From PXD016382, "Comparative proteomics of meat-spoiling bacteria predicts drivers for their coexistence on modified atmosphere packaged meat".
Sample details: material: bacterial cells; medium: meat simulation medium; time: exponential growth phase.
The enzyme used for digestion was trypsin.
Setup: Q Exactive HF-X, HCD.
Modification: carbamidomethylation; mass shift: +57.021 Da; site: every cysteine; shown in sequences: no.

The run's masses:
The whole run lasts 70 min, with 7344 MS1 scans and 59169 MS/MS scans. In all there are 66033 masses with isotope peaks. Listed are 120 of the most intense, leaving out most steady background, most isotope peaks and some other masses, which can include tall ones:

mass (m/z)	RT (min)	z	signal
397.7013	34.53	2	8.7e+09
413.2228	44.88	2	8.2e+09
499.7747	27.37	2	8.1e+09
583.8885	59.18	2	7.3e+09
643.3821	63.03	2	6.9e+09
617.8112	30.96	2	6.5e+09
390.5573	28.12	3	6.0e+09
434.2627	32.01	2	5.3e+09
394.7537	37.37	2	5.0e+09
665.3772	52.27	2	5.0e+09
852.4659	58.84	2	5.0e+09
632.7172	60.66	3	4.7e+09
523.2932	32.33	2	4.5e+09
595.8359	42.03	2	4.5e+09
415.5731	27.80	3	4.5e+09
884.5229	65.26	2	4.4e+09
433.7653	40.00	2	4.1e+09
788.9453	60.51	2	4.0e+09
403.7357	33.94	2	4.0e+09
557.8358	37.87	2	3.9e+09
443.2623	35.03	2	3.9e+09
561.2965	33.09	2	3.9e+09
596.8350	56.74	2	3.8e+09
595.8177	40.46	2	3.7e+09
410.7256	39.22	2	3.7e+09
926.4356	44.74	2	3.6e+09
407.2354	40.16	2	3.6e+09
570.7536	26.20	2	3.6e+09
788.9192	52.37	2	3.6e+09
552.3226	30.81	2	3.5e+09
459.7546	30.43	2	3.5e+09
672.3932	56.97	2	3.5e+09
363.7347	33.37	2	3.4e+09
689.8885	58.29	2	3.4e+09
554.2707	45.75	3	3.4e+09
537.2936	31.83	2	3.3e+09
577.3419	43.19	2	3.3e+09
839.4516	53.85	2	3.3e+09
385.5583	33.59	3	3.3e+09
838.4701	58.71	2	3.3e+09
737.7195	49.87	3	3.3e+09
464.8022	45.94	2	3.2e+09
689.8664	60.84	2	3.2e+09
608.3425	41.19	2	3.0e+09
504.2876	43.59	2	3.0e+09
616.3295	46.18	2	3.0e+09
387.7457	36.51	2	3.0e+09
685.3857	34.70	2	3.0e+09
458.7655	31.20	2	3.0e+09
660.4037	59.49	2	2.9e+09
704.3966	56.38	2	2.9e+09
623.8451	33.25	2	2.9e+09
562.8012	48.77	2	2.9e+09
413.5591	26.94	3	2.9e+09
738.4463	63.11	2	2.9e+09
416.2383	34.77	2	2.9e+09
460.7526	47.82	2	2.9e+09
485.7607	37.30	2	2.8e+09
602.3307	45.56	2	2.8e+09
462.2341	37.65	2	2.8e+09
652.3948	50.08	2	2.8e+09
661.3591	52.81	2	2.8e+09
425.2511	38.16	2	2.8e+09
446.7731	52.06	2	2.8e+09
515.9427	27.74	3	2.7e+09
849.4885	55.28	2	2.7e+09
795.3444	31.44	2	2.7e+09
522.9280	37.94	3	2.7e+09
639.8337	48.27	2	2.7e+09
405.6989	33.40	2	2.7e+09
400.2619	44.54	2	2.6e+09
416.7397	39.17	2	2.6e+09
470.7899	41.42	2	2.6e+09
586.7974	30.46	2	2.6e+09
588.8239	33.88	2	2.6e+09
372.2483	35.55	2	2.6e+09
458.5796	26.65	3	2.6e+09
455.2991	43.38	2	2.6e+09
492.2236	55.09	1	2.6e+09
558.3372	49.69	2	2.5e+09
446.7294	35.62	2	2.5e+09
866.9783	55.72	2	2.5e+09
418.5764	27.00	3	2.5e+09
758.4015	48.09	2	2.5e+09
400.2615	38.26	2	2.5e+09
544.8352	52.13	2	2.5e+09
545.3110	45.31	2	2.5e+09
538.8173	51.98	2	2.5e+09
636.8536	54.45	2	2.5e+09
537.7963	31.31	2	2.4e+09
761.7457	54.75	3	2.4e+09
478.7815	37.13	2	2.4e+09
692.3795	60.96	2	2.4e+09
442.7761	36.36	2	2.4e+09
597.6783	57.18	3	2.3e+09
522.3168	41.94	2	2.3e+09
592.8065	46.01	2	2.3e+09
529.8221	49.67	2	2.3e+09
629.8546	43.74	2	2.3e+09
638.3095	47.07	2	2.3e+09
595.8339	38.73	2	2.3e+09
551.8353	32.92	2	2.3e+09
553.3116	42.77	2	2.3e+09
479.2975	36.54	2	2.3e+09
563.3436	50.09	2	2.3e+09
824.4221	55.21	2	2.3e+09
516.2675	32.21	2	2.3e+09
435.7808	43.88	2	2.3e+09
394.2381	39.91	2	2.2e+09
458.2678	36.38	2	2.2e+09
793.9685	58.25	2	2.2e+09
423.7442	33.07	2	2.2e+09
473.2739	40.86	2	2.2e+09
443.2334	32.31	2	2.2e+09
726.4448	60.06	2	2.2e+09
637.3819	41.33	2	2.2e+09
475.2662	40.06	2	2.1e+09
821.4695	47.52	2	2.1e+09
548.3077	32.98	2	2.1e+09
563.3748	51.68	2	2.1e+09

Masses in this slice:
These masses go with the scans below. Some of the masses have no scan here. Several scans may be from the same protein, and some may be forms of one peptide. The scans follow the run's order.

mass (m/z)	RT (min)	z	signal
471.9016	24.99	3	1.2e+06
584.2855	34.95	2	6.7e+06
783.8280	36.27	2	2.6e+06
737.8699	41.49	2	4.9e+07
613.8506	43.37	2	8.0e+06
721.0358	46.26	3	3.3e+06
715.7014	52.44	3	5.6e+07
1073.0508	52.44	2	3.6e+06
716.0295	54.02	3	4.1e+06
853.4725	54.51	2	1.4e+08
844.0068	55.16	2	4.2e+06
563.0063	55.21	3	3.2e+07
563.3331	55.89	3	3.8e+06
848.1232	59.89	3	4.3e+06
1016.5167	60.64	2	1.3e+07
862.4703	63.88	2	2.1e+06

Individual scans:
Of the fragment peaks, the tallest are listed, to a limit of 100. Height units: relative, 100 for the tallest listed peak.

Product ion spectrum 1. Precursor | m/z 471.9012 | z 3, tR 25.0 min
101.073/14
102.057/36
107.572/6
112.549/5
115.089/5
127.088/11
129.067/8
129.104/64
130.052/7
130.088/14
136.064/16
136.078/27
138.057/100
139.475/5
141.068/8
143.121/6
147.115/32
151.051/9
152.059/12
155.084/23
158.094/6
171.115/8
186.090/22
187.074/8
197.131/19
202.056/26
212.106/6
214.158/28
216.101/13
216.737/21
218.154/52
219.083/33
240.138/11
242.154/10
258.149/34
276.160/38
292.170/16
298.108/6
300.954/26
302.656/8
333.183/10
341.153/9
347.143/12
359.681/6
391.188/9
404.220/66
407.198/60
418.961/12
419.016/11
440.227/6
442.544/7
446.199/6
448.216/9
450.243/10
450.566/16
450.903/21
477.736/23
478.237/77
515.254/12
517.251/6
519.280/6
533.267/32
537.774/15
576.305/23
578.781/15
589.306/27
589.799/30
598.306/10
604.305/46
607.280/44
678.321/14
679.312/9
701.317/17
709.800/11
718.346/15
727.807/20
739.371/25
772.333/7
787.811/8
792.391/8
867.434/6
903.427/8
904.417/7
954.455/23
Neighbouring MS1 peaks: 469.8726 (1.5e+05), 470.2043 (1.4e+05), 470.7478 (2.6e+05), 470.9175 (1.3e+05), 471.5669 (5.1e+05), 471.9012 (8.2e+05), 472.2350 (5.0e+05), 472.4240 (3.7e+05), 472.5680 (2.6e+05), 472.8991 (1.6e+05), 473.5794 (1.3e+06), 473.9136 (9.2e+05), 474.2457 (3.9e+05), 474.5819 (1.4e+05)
Peak annotations:
  147.115 y1+ +K
  276.160 y2+ +E
  391.188 y3+ +D
  519.280 y4+ +K
  576.305 y5+ +G
  739.371 y6+ +Y
  867.434 y7+ +Q
  954.455 y8+ +S
  477.736 y8++
  598.306 y10++ +QI
  219.083 b2+ +AM(+15.99)
  347.143 b3+ +Q
  129.104 y1-H2O+
  130.088 y1-NH3+
  258.149 y2-H2O+
  589.306 y10-H2O++
  589.799 y10-NH3++
  155.084 b2-CH4SO+
  450.566 precursor-CH4SO+++
  101.073 imm. Q
  102.057 imm. E
  136.078 imm. Y
  450.903 precursor-CH4SO+++ iso1
Best hit: AM(+15.99)QISQYGKDEK (prob. 0.99)
Protein: NADPH:quinone reductase (CNY62_03590, A0A1D2KBN5)

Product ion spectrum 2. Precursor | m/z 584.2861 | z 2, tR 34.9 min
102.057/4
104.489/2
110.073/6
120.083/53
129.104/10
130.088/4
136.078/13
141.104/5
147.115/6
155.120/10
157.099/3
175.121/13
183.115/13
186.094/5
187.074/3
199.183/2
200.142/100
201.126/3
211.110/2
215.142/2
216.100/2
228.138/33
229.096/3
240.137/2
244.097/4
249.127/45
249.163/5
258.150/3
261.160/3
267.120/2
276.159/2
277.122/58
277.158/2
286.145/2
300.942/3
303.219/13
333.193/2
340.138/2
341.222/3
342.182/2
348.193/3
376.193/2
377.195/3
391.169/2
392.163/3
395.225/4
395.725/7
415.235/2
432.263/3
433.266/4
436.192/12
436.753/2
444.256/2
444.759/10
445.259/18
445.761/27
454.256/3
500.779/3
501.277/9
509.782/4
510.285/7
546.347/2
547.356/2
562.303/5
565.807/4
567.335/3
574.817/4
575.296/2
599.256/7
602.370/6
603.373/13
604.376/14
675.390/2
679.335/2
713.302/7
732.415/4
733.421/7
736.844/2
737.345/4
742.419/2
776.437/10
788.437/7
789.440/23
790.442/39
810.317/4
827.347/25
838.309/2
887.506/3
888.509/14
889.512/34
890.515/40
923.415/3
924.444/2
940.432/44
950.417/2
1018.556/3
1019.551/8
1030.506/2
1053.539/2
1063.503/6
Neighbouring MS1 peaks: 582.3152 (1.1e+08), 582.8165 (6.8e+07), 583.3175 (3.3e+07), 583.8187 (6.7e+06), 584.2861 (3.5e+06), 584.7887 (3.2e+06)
Peak annotations:
  147.115 y1+ +K
  276.159 y2+ +E
  436.192 y3+ +C
  599.256 y4+ +Y
  713.302 y5+ +N
  827.347 y6+ +N
  940.432 y7+ +I
  228.138 b2+ +NI
  341.222 b3+ +I
  129.104 y1-H2O+
  130.088 y1-NH3+
  258.150 y2-H2O+
  810.317 y6-NH3+
  211.110 b2-NH3+
  200.142 a2+
  342.182 int. INN
  392.163 int. NNY
  102.057 imm. E
  136.078 imm. Y
Best hit: NIINNYCEK (prob. 0.99)
Protein: Phospholipid kinase (CNY62_08105, A0A1D2LW55)

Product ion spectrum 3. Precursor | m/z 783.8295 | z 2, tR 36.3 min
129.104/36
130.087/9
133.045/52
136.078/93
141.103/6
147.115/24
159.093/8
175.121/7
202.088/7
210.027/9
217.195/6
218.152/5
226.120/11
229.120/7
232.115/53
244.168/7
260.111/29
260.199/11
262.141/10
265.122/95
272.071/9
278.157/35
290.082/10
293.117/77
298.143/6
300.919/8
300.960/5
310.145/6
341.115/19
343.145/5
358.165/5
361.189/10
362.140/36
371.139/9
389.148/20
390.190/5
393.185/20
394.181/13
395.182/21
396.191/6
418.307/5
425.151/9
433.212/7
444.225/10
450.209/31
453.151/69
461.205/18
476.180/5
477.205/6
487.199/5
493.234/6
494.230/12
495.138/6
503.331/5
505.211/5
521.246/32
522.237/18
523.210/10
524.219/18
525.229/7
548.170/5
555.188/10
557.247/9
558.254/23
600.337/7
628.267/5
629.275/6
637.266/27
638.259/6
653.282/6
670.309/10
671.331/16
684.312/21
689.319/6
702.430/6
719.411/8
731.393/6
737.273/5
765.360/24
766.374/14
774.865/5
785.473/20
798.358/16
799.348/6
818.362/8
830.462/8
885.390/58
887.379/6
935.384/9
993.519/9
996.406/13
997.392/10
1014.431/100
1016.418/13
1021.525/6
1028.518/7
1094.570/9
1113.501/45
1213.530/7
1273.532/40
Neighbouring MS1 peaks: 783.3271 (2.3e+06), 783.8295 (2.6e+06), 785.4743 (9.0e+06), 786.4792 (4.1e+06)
Peak annotations:
  147.115 y1+ +K
  278.157 y2+ +M
  393.185 y3+ +D
  450.209 y4+ +G
  521.246 y5+ +A
  684.312 y6+ +Y
  798.358 y7+ +N
  885.390 y8+ +S
  1014.431 y9+ +E
  1113.501 y10+ +V
  1273.532 y11+ +C
  637.266 y11++
  293.117 b2+ +YE
  453.151 b3+ +C
  129.104 y1-H2O+
  130.087 y1-NH3+
  628.267 y11-H2O++
  265.122 a2+
  425.151 a3+
  229.120 int. VE
  232.115 int. CV-CO
  260.111 int. CV
  133.045 imm. C(cam)
  136.078 imm. Y
Best hit: YECVESNYAGDMK via the M+1 peak (prob. 0.99)
Protein: Phospholipid kinase (CNY62_08105, A0A1D2LW55)

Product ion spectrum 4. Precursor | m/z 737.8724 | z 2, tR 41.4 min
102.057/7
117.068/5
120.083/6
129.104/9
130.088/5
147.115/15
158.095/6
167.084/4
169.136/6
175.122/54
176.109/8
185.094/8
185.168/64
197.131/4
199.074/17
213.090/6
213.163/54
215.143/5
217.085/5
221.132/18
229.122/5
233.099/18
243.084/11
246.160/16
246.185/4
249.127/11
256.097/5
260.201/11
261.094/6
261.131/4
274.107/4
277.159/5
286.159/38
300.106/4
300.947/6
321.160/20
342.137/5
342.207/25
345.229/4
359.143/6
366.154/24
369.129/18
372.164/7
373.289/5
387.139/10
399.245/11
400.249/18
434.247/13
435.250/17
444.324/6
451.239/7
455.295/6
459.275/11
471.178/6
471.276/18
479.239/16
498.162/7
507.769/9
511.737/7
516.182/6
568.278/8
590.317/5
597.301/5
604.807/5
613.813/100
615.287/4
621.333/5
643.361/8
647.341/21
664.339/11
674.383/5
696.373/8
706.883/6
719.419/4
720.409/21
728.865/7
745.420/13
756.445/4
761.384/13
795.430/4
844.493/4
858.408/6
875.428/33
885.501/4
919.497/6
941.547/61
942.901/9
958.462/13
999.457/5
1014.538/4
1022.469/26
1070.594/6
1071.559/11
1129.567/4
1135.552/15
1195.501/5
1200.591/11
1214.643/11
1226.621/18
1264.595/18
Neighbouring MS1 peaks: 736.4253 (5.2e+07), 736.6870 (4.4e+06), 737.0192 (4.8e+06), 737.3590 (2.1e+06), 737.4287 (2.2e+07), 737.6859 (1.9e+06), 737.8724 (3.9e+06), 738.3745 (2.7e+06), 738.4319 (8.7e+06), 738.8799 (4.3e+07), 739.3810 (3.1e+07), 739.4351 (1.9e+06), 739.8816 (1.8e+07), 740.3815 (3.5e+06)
Peak annotations:
  147.115 y1+ +K
  246.185 y2+ +V
  444.324 y4+ +VV
  674.383 y6+ +DD
  745.420 y7+ +A
  844.493 y8+ +V
  941.547 y9+ +P
  471.276 y9++
  1070.594 y10+ +E
  1214.643 y12+ +GS
  261.094 b2+ +EM
  129.104 y1-H2O+
  130.088 y1-NH3+
  664.339 y13-H2O++
  243.084 b2-H2O+
  300.106 b3-H2O+
  387.139 b4-H2O+
  516.182 b5-H2O+
  102.057 a1+
  233.099 a2+
  728.865 precursor-H2O++
Best hit: EMGSEPVADDVVVK (prob. 0.99)
Protein: Chorismate synthase (aroC, A0A1D2LVS9)

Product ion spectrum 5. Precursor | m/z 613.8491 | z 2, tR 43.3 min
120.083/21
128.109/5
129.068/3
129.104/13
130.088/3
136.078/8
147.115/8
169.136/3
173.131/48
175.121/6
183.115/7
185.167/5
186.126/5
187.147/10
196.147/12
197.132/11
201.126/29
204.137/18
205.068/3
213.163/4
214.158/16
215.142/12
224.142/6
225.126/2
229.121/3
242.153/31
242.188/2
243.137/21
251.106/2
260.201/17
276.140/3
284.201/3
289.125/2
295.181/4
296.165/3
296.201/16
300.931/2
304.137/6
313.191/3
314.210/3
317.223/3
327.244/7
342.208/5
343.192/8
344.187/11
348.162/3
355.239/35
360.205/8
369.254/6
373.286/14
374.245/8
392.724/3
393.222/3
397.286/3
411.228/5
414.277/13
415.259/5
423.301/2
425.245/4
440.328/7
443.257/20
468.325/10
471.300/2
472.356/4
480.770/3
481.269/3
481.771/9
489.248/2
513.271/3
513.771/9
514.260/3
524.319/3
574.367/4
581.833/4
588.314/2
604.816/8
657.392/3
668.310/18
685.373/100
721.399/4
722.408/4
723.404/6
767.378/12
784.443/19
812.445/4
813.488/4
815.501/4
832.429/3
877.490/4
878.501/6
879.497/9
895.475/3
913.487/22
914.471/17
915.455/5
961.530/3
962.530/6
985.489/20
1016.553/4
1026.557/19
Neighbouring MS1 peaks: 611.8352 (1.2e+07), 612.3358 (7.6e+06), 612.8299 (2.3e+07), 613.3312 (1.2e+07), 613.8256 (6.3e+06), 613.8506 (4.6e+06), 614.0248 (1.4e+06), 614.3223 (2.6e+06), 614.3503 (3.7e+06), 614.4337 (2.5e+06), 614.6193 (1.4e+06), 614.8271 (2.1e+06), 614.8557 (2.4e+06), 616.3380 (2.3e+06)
Peak annotations:
  175.121 y1+ +R
  360.205 y3+ +GQ
  489.248 y4+ +E
  588.314 y5+ +V
  685.373 y6+ +P
  343.192 y6++
  784.443 y7+ +V
  392.724 y7++
  913.487 y8+ +E
  201.126 b2+ +VT
  314.210 b3+ +I
  443.257 b4+ +E
  895.475 y8-H2O+
  183.115 b2-H2O+
  296.201 b3-H2O+
  425.245 b4-H2O+
  524.319 b5-H2O+
  173.131 a2+
  415.259 a4+
  342.208 int. IEV
  344.187 int. TIE
Best hit: VTIEVPVEGQR (prob. 0.99)
Protein: Phospholipid kinase (CNY62_08105, A0A1D2LW55)
Another precursor seems to contribute: SIM(+15.99)GVM(+15.99)SLGIGK/2 at m/z 612.83, with y1+ 147.115, y2+ 204.137, y3+ 317.223, b3+ 348.162, y4+ 374.245, y6+ 574.367, y7+ 721.399, y9+ 877.490

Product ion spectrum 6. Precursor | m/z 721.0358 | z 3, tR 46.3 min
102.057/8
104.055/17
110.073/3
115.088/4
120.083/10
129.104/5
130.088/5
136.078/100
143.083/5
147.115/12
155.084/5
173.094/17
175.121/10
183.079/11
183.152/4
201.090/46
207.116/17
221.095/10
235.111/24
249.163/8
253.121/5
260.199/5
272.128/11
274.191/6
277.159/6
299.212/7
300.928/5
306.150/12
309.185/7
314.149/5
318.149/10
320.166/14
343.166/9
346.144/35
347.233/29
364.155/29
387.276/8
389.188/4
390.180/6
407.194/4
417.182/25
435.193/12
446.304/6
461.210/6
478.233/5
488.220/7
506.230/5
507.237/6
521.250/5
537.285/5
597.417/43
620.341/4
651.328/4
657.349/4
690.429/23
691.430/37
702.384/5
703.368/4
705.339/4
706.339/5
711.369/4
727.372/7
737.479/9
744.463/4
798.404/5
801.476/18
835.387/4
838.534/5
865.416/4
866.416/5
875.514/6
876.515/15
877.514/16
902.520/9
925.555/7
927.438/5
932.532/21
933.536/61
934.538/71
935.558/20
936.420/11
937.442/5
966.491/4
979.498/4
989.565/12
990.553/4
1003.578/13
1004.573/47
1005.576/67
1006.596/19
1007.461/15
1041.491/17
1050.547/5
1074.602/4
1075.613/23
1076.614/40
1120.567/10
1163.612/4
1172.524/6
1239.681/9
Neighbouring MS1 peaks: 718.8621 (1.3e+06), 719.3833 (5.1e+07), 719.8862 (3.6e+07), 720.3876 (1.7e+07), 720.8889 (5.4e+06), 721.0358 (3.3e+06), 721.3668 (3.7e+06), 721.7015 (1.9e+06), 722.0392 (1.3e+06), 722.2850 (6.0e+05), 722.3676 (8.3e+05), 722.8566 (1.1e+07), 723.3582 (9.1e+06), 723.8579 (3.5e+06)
Peak annotations:
  175.121 y1+ +R
  274.191 y2+ +V
  387.276 y3+ +I
  597.417 y5+ +PI
  299.212 y5++
  801.476 y7+ +GM(+15.99)
  902.520 y8+ +T
  989.565 y9+ +S
  173.094 b2+ +AT
  537.285 b5+ +NHL
  651.328 b7+ +GG
  798.404 b8+ +F
  927.438 b9+ +E
  1041.491 b11+ +GG
  521.250 b11++
  1172.524 b12+ +M
  737.479 y7-CH4SO+
  925.555 y9-CH4SO+
  155.084 b2-H2O+
  102.057 imm. E
  104.055 imm. M
  110.073 imm. H
  120.083 imm. F
Best hit: ATNHLGGFEGGMSTGM(+15.99)PIIVR (prob. 0.99)
Protein: Chorismate synthase (aroC, A0A1D2LVS9)

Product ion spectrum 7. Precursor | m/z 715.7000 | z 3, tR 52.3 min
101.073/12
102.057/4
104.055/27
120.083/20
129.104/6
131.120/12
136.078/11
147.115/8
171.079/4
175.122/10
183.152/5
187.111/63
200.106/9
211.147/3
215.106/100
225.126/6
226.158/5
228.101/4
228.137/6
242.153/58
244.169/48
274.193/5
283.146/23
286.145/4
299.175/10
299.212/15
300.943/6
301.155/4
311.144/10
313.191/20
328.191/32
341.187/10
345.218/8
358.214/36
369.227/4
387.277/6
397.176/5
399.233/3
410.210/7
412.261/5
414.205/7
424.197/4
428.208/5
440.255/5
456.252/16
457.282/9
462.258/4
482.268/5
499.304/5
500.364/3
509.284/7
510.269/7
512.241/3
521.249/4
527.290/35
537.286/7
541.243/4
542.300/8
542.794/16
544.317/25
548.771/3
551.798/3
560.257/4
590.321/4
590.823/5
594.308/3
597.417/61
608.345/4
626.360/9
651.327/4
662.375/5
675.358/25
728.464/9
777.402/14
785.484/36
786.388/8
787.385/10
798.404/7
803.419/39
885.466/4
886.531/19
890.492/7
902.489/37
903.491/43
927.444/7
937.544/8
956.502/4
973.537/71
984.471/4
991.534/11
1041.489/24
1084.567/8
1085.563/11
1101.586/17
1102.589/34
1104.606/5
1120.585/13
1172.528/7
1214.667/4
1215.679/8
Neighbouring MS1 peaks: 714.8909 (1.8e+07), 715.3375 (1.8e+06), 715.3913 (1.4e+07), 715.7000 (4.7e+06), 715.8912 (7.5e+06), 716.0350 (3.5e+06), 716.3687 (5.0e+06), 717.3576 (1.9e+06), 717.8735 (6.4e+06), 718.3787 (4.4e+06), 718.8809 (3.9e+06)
Relative to scan 6, the neutral mass is about 16.01 Da lighter. Shared peaks include that scan's b11+, b11++, b12+, y1+, y2+, y3+, y5+ and y5++. Shifted by that mass: scan 6's y7+ to 785.484, y8+ to 886.531.
Peak annotations:
  175.122 y1+ +R
  274.193 y2+ +V
  387.277 y3+ +I
  500.364 y4+ +I
  597.417 y5+ +P
  299.212 y5++
  728.464 y6+ +M
  785.484 y7+ +G
  886.531 y8+ +T
  1104.606 y10+ +MS
  424.197 b4+
  537.286 b5+ +L
  594.308 b6+ +G
  651.327 b7+ +G
  798.404 b8+ +F
  927.444 b9+ +E
  984.471 b10+ +G
  1041.489 b11+ +G
  521.249 b11++
  1172.528 b12+ +M
  512.241 b11-H2O++
  228.137 int. LGG
  102.057 imm. E
  104.055 imm. M
  120.083 imm. F
Best hit: ATNHLGGFEGGMSTGMPIIVR (prob. 0.99)
Protein: Chorismate synthase (aroC, A0A1D2LVS9)

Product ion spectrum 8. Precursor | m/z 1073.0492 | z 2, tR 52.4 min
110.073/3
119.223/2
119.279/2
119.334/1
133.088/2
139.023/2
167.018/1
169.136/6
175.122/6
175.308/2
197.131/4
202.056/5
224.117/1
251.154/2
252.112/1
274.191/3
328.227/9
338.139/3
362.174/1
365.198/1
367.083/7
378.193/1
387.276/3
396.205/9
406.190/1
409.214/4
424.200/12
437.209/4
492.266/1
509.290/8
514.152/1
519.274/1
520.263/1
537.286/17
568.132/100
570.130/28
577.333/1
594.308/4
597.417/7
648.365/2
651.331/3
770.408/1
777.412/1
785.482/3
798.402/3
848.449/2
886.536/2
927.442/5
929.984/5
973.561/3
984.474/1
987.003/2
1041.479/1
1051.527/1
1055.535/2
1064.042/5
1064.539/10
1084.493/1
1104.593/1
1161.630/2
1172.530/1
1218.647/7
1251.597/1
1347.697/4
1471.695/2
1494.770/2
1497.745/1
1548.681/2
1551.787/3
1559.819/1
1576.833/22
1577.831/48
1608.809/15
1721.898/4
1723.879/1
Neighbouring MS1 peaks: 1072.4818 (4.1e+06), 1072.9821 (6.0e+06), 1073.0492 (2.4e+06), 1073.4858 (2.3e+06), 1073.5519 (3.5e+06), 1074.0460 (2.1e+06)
Same neutral mass as scan 7, at another charge and at about the same time. The peaks in common include that scan's b10+, b12+, y1+, y2+, y3+, y5+, y7+ and y8+.
Peak annotations:
  175.122 y1+ +R
  274.191 y2+ +V
  387.276 y3+ +I
  597.417 y5+ +PI
  785.482 y7+ +GM
  886.536 y8+ +T
  973.561 y9+ +S
  1161.630 y11+ +GM
  1218.647 y12+ +G
  1347.697 y13+ +E
  1494.770 y14+ +F
  1551.787 y15+ +G
  1608.809 y16+ +G
  1721.898 y17+ +L
  929.984 y18++ +H
  987.003 y19++ +N
  424.200 b4+
  537.286 b5+ +L
  594.308 b6+ +G
  651.331 b7+ +G
  798.402 b8+ +F
  927.442 b9+ +E
  984.474 b10+ +G
  1172.530 b12+ +GM
  1548.681 b16+
  406.190 b4-H2O+
  519.274 b5-H2O+
  520.263 b5-NH3+
  396.205 a4+
  509.290 a5+
  770.408 a8+
  1064.042 precursor-H2O++
  1064.539 precursor-NH3++
  365.198 int. NHL
  110.073 imm. H
Best hit: ATNHLGGFEGGMSTGMPIIVR (prob. 0.99)
Protein: Chorismate synthase (aroC, A0A1D2LVS9)

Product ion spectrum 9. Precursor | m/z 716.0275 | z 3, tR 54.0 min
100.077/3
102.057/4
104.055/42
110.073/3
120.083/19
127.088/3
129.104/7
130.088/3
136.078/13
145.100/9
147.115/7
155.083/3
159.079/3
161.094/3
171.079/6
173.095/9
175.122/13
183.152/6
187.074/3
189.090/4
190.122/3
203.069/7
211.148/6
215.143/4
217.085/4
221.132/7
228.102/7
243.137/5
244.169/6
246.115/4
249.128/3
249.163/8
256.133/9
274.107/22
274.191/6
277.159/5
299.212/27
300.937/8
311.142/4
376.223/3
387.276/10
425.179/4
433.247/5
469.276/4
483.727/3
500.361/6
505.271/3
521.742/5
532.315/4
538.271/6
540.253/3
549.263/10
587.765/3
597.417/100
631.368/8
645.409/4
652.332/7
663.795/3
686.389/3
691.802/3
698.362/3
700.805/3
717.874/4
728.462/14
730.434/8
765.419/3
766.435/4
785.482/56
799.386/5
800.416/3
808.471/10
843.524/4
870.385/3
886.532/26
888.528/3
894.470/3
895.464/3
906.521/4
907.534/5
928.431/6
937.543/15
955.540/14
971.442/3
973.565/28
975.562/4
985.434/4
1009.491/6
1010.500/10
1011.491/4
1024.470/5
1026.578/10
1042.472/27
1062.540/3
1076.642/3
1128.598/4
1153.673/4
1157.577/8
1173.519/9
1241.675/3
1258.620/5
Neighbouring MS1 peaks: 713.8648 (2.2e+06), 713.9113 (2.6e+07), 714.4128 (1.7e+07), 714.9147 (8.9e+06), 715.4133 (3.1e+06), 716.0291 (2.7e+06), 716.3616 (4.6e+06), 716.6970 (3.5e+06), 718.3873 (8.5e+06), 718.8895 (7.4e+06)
Relative to scan 8, this peptide measures about 0.98 Da heavier. Shared peaks include that scan's y1+, y2+, y3+, y5+, y7+, y8+ and y9+. Shifted by that mass: that scan's b5+ to 538.271, b8+ to 799.386, b9+ to 928.431, b12+ to 1173.519.
Peak annotations:
  175.122 y1+ +R
  274.191 y2+ +V
  387.276 y3+ +I
  500.361 y4+ +I
  597.417 y5+ +P
  299.212 y5++
  728.462 y6+ +M
  785.482 y7+ +G
  886.532 y8+ +T
  973.565 y9+ +S
  173.095 b2+ +AT
  538.271 b5+ +N(+0.98)HL
  799.386 b8+ +GGF
  928.431 b9+ +E
  1042.472 b11+ +GG
  521.742 b11++
  1173.519 b12+ +M
  155.083 b2-H2O+
  1024.470 b11-H2O+
  700.805 b15-H2O++
  145.100 a2+
  159.079 int. TG
  161.094 int. ST-CO
  171.079 int. ST-H2O
  183.152 int. PI-CO
  187.074 int. EG
  189.090 int. ST
  211.148 int. PI
  217.085 int. TN(+0.98)
  102.057 imm. E
  104.055 imm. M
  110.073 imm. H
  120.083 imm. F
Best hit: ATN(+0.98)HLGGFEGGMSTGMPIIVR (prob. 0.95)
Protein: Chorismate synthase (aroC, A0A1D2LVS9)

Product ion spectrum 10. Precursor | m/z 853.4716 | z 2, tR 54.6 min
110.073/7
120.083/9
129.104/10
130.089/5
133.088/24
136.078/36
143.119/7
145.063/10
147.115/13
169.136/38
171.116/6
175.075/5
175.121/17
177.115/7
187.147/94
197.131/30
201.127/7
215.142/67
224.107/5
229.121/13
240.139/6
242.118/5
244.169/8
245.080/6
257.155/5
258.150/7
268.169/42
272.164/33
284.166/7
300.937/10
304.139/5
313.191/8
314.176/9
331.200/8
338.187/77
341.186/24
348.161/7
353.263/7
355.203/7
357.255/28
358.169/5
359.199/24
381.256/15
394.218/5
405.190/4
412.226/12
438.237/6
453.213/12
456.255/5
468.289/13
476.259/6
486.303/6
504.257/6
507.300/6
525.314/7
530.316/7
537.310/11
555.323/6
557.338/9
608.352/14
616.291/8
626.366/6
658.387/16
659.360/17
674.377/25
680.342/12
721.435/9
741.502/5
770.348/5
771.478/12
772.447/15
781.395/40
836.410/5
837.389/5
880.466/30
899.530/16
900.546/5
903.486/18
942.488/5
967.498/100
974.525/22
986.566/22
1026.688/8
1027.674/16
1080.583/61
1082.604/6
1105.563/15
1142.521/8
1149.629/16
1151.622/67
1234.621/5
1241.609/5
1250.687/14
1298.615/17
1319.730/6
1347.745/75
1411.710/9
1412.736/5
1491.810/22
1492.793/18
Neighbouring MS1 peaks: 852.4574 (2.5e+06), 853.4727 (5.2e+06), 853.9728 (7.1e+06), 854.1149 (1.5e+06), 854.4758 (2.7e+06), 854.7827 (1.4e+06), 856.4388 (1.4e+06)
Peak annotations:
  175.121 y1+ +R
  338.187 y2+ +Y
  453.213 y3+ +D
  680.342 y5+ +NL
  781.395 y6+ +T
  880.466 y7+ +V
  967.498 y8+ +S
  1080.583 y9+ +L
  1151.622 y10+ +A
  1250.687 y11+ +V
  1347.745 y12+ +P
  674.377 y12++
  1491.810 y14+ +GS
  215.142 b2+ +TL
  272.164 b3+ +G
  359.199 b4+ +S
  456.255 b5+ +P
  555.323 b6+ +V
  626.366 b7+ +A
  197.131 b2-H2O+
  341.186 b4-H2O+
  438.237 b5-H2O+
  537.310 b6-H2O+
  608.352 b7-H2O+
  721.435 b8-H2O+
  187.147 a2+
  244.169 a3+
  331.200 a4+
  143.119 int. LG-CO
  145.063 int. GS
  171.116 int. LG
  201.127 int. LS
  224.107 int. GSP-H2O
  229.121 int. LD
  240.139 int. LGS-H2O
  242.118 int. GSP
  258.150 int. LGS
  268.169 int. PVA
  284.166 int. SPV
  355.203 int. LGSP
  381.256 int. PVAL
  468.289 int. PVALS
  136.078 imm. Y
Best hit: TLGSPVALSVTNLDYR (prob. 0.99)
Protein: Chorismate synthase (aroC, A0A1D2LVS9)
Another precursor seems to contribute: SSIDETHPQFVGIYSGALTAEPLK/3 at m/z 854.12, with y1+ 147.115, b2+ 175.075, y3+ 357.255, y5+ 557.338, y6+ 658.387, b7+ 770.348, y9+ 899.530, y10+ 986.566, b10+ 1142.521, y11+ 1149.629, b12+ 1298.615, b13+ 1411.710

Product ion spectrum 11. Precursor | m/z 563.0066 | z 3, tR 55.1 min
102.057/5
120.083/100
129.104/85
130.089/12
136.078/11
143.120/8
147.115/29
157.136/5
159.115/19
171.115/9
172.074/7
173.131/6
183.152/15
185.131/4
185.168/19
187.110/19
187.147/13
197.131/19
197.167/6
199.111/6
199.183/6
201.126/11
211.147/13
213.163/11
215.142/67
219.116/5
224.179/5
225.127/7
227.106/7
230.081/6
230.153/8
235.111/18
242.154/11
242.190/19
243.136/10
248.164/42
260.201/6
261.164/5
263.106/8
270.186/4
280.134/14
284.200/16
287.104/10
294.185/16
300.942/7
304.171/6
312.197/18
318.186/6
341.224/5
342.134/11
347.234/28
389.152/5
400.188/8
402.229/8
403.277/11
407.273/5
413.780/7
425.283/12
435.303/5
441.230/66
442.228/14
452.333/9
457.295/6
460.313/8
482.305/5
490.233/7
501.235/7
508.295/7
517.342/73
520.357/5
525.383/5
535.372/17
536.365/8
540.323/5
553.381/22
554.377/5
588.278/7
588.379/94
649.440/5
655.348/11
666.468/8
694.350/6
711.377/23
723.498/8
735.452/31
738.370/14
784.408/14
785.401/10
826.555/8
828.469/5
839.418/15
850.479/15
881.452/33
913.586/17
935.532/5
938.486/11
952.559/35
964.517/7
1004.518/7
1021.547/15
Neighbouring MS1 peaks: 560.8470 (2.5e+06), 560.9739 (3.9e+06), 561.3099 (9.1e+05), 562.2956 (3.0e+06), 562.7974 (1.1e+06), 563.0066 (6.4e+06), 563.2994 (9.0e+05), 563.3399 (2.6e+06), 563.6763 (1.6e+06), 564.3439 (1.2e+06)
Peak annotations:
  147.115 y1+ +K
  248.164 y2+ +T
  347.234 y3+ +V
  517.342 y5+ +GI
  588.379 y6+ +A
  735.452 y7+ +F
  850.479 y8+ +D
  964.517 y9+ +N
  1021.547 y10+ +G
  242.190 b2+ +KL
  452.333 b4+ +PL
  553.381 b5+ +T
  666.468 b6+ +L
  952.559 b9+ +GND
  129.104 y1-H2O+
  130.089 y1-NH3+
  230.153 y2-H2O+
  1004.518 y10-NH3+
  224.179 b2-H2O+
  435.303 b4-NH3+
  535.372 b5-H2O+
  649.440 b6-NH3+
  935.532 b9-NH3+
  525.383 a5+
  242.154 int. AGI
  270.186 int. GIV
  287.104 int. GND
  294.185 int. PLT-H2O
  312.197 int. PLT
  341.224 int. AGIV
  400.188 int. LGND
  425.283 int. LPLT
  482.305 int. PLTLG
  120.083 imm. F
Best hit: KLPLTLGNDFAGIVTK (prob. 0.99)
Protein: NADPH:quinone reductase (CNY62_03590, A0A1D2KBN5)

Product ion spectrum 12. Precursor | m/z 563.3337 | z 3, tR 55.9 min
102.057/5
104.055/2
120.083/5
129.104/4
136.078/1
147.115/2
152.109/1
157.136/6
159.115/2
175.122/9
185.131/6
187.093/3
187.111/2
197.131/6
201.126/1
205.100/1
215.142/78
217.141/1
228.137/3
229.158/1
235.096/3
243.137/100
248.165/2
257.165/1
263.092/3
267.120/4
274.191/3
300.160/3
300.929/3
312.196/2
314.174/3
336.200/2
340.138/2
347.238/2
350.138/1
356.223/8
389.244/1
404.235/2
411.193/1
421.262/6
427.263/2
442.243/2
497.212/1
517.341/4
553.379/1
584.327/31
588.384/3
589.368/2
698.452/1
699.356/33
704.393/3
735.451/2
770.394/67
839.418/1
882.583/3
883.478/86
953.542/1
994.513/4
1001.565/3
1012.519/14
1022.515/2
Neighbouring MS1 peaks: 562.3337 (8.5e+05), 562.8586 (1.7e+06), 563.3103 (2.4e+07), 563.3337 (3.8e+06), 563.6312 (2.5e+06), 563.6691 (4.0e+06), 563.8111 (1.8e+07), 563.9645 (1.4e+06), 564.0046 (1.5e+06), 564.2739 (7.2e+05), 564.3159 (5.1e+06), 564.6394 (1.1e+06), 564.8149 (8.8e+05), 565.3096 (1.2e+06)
Against scan 11, the neutral mass is about 0.98 Da heavier. Shared peaks include scan 11's b5+, y1+, y2+, y3+, y5+, y6+ and y7+. Moved by the same mass: that scan's b9+ to 953.542.
Peak annotations:
  147.115 y1+ +K
  248.165 y2+ +T
  347.238 y3+ +V
  517.341 y5+ +GI
  588.384 y6+ +A
  735.451 y7+ +F
  553.379 b5+
  953.542 b9+
  129.104 y1-H2O+
  120.083 imm. F
Best hit: KLPLTLGN(+0.98)DFAGIVTK (prob. 0.85)
Protein: NADPH:quinone reductase (CNY62_03590, A0A1D2KBN5)

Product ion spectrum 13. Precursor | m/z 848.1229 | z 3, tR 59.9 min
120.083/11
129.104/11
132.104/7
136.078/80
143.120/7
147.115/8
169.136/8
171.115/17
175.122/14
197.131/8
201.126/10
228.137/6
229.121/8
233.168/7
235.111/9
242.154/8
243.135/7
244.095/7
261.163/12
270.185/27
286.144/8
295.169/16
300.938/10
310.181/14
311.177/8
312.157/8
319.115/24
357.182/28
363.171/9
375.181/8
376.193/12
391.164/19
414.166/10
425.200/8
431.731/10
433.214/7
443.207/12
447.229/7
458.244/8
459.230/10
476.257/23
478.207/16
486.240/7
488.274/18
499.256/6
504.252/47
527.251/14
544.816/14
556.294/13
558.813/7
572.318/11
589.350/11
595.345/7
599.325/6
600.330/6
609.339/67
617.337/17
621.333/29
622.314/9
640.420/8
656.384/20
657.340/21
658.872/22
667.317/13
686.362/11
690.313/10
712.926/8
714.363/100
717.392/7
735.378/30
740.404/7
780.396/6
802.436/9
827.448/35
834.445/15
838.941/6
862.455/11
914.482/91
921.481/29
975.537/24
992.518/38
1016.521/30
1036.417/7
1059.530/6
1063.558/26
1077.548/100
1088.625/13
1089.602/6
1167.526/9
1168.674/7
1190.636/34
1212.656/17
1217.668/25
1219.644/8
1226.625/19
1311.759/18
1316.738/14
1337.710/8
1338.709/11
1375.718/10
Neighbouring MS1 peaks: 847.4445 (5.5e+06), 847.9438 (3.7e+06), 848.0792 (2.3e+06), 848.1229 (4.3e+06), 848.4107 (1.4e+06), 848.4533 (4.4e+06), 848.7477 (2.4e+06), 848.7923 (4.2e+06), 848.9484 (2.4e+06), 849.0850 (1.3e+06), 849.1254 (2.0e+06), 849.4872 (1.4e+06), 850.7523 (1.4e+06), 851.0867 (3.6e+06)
Peak annotations:
  147.115 y1+ +K
  310.181 y2+ +Y
  621.333 y5+ +PVD
  735.378 y6+ +N
  834.445 y7+ +V
  921.481 y8+ +S
  992.518 y9+ +A
  1063.558 y10+ +A
  1226.625 y11+ +Y
  862.455 b9+
  431.731 b9++
  975.537 b10+ +L
  488.274 b10++
  1088.625 b11+ +I
  544.816 b11++
  1217.668 b12+ +E
  609.339 b12++
  1316.738 b13+ +V
  658.872 b13++
  740.404 b14++ +Y
  129.104 y1-H2O+
  600.330 b12-H2O++
  802.436 b16-H2O++
  171.115 a2+
  242.154 a3+
  228.137 int. AVG
  311.177 int. VNP
  136.078 imm. Y
Best hit: TPAVGAHDILIEVYAASVNPVDYK (prob. 0.99)
Protein: NADPH:quinone reductase (CNY62_03590, A0A1D2KBN5)

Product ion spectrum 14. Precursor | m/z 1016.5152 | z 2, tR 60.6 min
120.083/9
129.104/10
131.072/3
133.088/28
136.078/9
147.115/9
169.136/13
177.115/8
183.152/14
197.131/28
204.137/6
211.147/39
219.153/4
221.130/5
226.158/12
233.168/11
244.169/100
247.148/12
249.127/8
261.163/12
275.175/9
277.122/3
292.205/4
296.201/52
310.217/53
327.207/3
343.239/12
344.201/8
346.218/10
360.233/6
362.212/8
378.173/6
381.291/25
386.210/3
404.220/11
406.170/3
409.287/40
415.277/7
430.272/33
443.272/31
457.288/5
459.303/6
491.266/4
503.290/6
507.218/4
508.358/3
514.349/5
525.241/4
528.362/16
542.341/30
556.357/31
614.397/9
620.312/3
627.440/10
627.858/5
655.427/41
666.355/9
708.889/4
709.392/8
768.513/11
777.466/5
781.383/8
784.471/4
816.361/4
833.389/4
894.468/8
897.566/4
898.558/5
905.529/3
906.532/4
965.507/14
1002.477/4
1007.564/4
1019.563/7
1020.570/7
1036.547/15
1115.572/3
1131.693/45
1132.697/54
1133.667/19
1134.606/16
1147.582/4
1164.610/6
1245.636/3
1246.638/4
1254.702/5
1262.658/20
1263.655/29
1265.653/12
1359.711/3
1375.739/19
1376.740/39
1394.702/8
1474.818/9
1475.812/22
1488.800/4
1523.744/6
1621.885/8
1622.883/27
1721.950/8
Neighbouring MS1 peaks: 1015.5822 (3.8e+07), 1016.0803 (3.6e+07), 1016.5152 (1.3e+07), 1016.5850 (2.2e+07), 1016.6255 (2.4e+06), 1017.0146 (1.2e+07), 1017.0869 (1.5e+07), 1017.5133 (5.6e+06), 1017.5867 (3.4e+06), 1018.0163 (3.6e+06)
Peak annotations:
  147.115 y1+ +K
  204.137 y2+ +G
  275.175 y3+ +A
  404.220 y4+ +E
  503.290 y5+ +V
  666.355 y6+ +Y
  781.383 y7+ +D
  894.468 y8+ +L
  965.507 y9+ +A
  1036.547 y10+ +A
  1164.610 y11+ +Q
  1265.653 y12+ +T
  1394.702 y13+ +E
  1523.744 y14+ +E
  261.163 b2+ +IF
  362.212 b3+ +T
  129.104 y1-H2O+
  386.210 y4-H2O+
  1147.582 y11-NH3+
  344.201 b3-H2O+
  620.312 b5-H2O+
  233.168 a2+
  120.083 imm. F
  136.078 imm. Y
Best hit: IFTFEETQAALDYVEAGK (prob. 0.90)
Protein: NADPH:quinone reductase (CNY62_03590, A0A1D2KBN5)
Another precursor seems to contribute: LPVVFVIENNQYAISVPK/2 at m/z 1015.58, with b2+ 211.147, y2+ 244.169, b3+ 310.217, y3+ 343.239, b4+ 409.287, y4+ 430.272, b5+ 556.357, y6+ 614.397, b6+ 655.427, b7+ 768.513, y7+ 777.466, y9+ 1019.563, y11+ 1262.658, y12+ 1375.739, y13+ 1474.818, y14+ 1621.885

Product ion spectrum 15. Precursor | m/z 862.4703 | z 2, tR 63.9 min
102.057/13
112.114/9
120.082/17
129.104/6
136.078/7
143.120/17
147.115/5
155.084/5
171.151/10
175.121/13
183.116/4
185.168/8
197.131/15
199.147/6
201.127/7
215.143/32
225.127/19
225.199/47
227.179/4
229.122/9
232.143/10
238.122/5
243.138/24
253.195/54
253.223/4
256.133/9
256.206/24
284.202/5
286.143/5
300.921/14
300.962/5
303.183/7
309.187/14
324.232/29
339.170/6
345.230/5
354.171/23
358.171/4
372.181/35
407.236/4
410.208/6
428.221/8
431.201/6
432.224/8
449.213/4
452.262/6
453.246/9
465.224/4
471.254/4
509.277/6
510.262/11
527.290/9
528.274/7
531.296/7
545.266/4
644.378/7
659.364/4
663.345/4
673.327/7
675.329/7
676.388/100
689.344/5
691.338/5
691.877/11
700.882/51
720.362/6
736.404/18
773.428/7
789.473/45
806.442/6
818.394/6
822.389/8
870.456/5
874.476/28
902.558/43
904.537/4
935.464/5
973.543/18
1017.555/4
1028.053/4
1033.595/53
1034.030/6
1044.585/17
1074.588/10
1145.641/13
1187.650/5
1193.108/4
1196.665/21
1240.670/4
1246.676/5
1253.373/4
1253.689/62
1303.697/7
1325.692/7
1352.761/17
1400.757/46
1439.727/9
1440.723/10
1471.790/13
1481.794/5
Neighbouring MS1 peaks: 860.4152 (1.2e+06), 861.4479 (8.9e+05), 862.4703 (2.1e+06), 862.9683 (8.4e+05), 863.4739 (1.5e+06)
Peak annotations:
  175.121 y1+ +R
  232.143 y2+ +G
  345.230 y3+ +I
  676.388 y6+ +PAY
  789.473 y7+ +L
  902.558 y8+ +L
  1033.595 y9+ +M
  1196.665 y10+ +Y
  1253.689 y11+ +G
  1352.761 y12+ +V
  1481.794 y13+ +E
  243.138 b2+ +EI
  372.181 b3+ +E
  471.254 b4+ +V
  528.274 b5+ +G
  691.338 b6+ +Y
  822.389 b7+ +M
  935.464 b8+ +L
  659.364 y6-NH3+
  225.127 b2-H2O+
  354.171 b3-H2O+
  510.262 b5-H2O+
  673.327 b6-H2O+
  102.057 a1+
  215.143 a2+
  663.345 a6+
  201.127 int. EV-CO
  227.179 int. LL
  229.122 int. EV
  286.143 int. EVG
  324.232 int. LLP
  449.213 int. EVGY
  465.224 int. GYML
  136.078 imm. Y
Best hit: EIEVGYMLLPAYIGR (prob. 0.99)
Protein: GNAT family N-acetyltransferase (BTBSAS_180018, A0A1D2LCM7)

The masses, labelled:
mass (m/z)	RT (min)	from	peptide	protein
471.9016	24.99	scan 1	AM(+15.99)QISQYGKDEK	NADPH:quinone reductase (A0A1D2KBN5)
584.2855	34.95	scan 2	NIINNYCEK	Phospholipid kinase (A0A1D2LW55)
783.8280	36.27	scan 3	YECVESNYAGDMK via the M+1 peak	Phospholipid kinase (A0A1D2LW55)
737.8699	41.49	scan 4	EMGSEPVADDVVVK	aroC
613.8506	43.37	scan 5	VTIEVPVEGQR	Phospholipid kinase (A0A1D2LW55)
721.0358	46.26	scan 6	ATNHLGGFEGGMSTGM(+15.99)PIIVR	aroC
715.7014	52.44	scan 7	ATNHLGGFEGGMSTGMPIIVR	aroC
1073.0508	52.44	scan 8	ATNHLGGFEGGMSTGMPIIVR	aroC
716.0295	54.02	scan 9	ATN(+0.98)HLGGFEGGMSTGMPIIVR	aroC
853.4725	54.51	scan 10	TLGSPVALSVTNLDYR	aroC
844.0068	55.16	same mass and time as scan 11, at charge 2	KLPLTLGNDFAGIVTK	NADPH:quinone reductase (A0A1D2KBN5)
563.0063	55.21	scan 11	KLPLTLGNDFAGIVTK	NADPH:quinone reductase (A0A1D2KBN5)
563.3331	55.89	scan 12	KLPLTLGN(+0.98)DFAGIVTK	NADPH:quinone reductase (A0A1D2KBN5)
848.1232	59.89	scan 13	TPAVGAHDILIEVYAASVNPVDYK	NADPH:quinone reductase (A0A1D2KBN5)
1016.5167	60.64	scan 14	IFTFEETQAALDYVEAGK	NADPH:quinone reductase (A0A1D2KBN5)
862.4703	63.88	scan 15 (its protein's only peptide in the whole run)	EIEVGYMLLPAYIGR	GNAT family N-acetyltransferase (A0A1D2LCM7) (rests on one peptide)

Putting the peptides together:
- Scans 1, 11, 12, 13 and 14: 4 peptides of NADPH:quinone reductase (CNY62_03590, A0A1D2KBN5). These scans cover residues 3-14, 22-45, 58-73 and 306-323 of its 337 residues.
- Scans 2, 3 and 5: 3 peptides of Phospholipid kinase (CNY62_08105, A0A1D2LW55). These scans cover residues 43-64 and 287-297 of its 320 residues.
- Scans 4, 6, 7, 8, 9 and 10: 3 peptides of Chorismate synthase (aroC, A0A1D2LVS9). These scans cover residues 67-82, 87-100 and 288-308 of its 389 residues.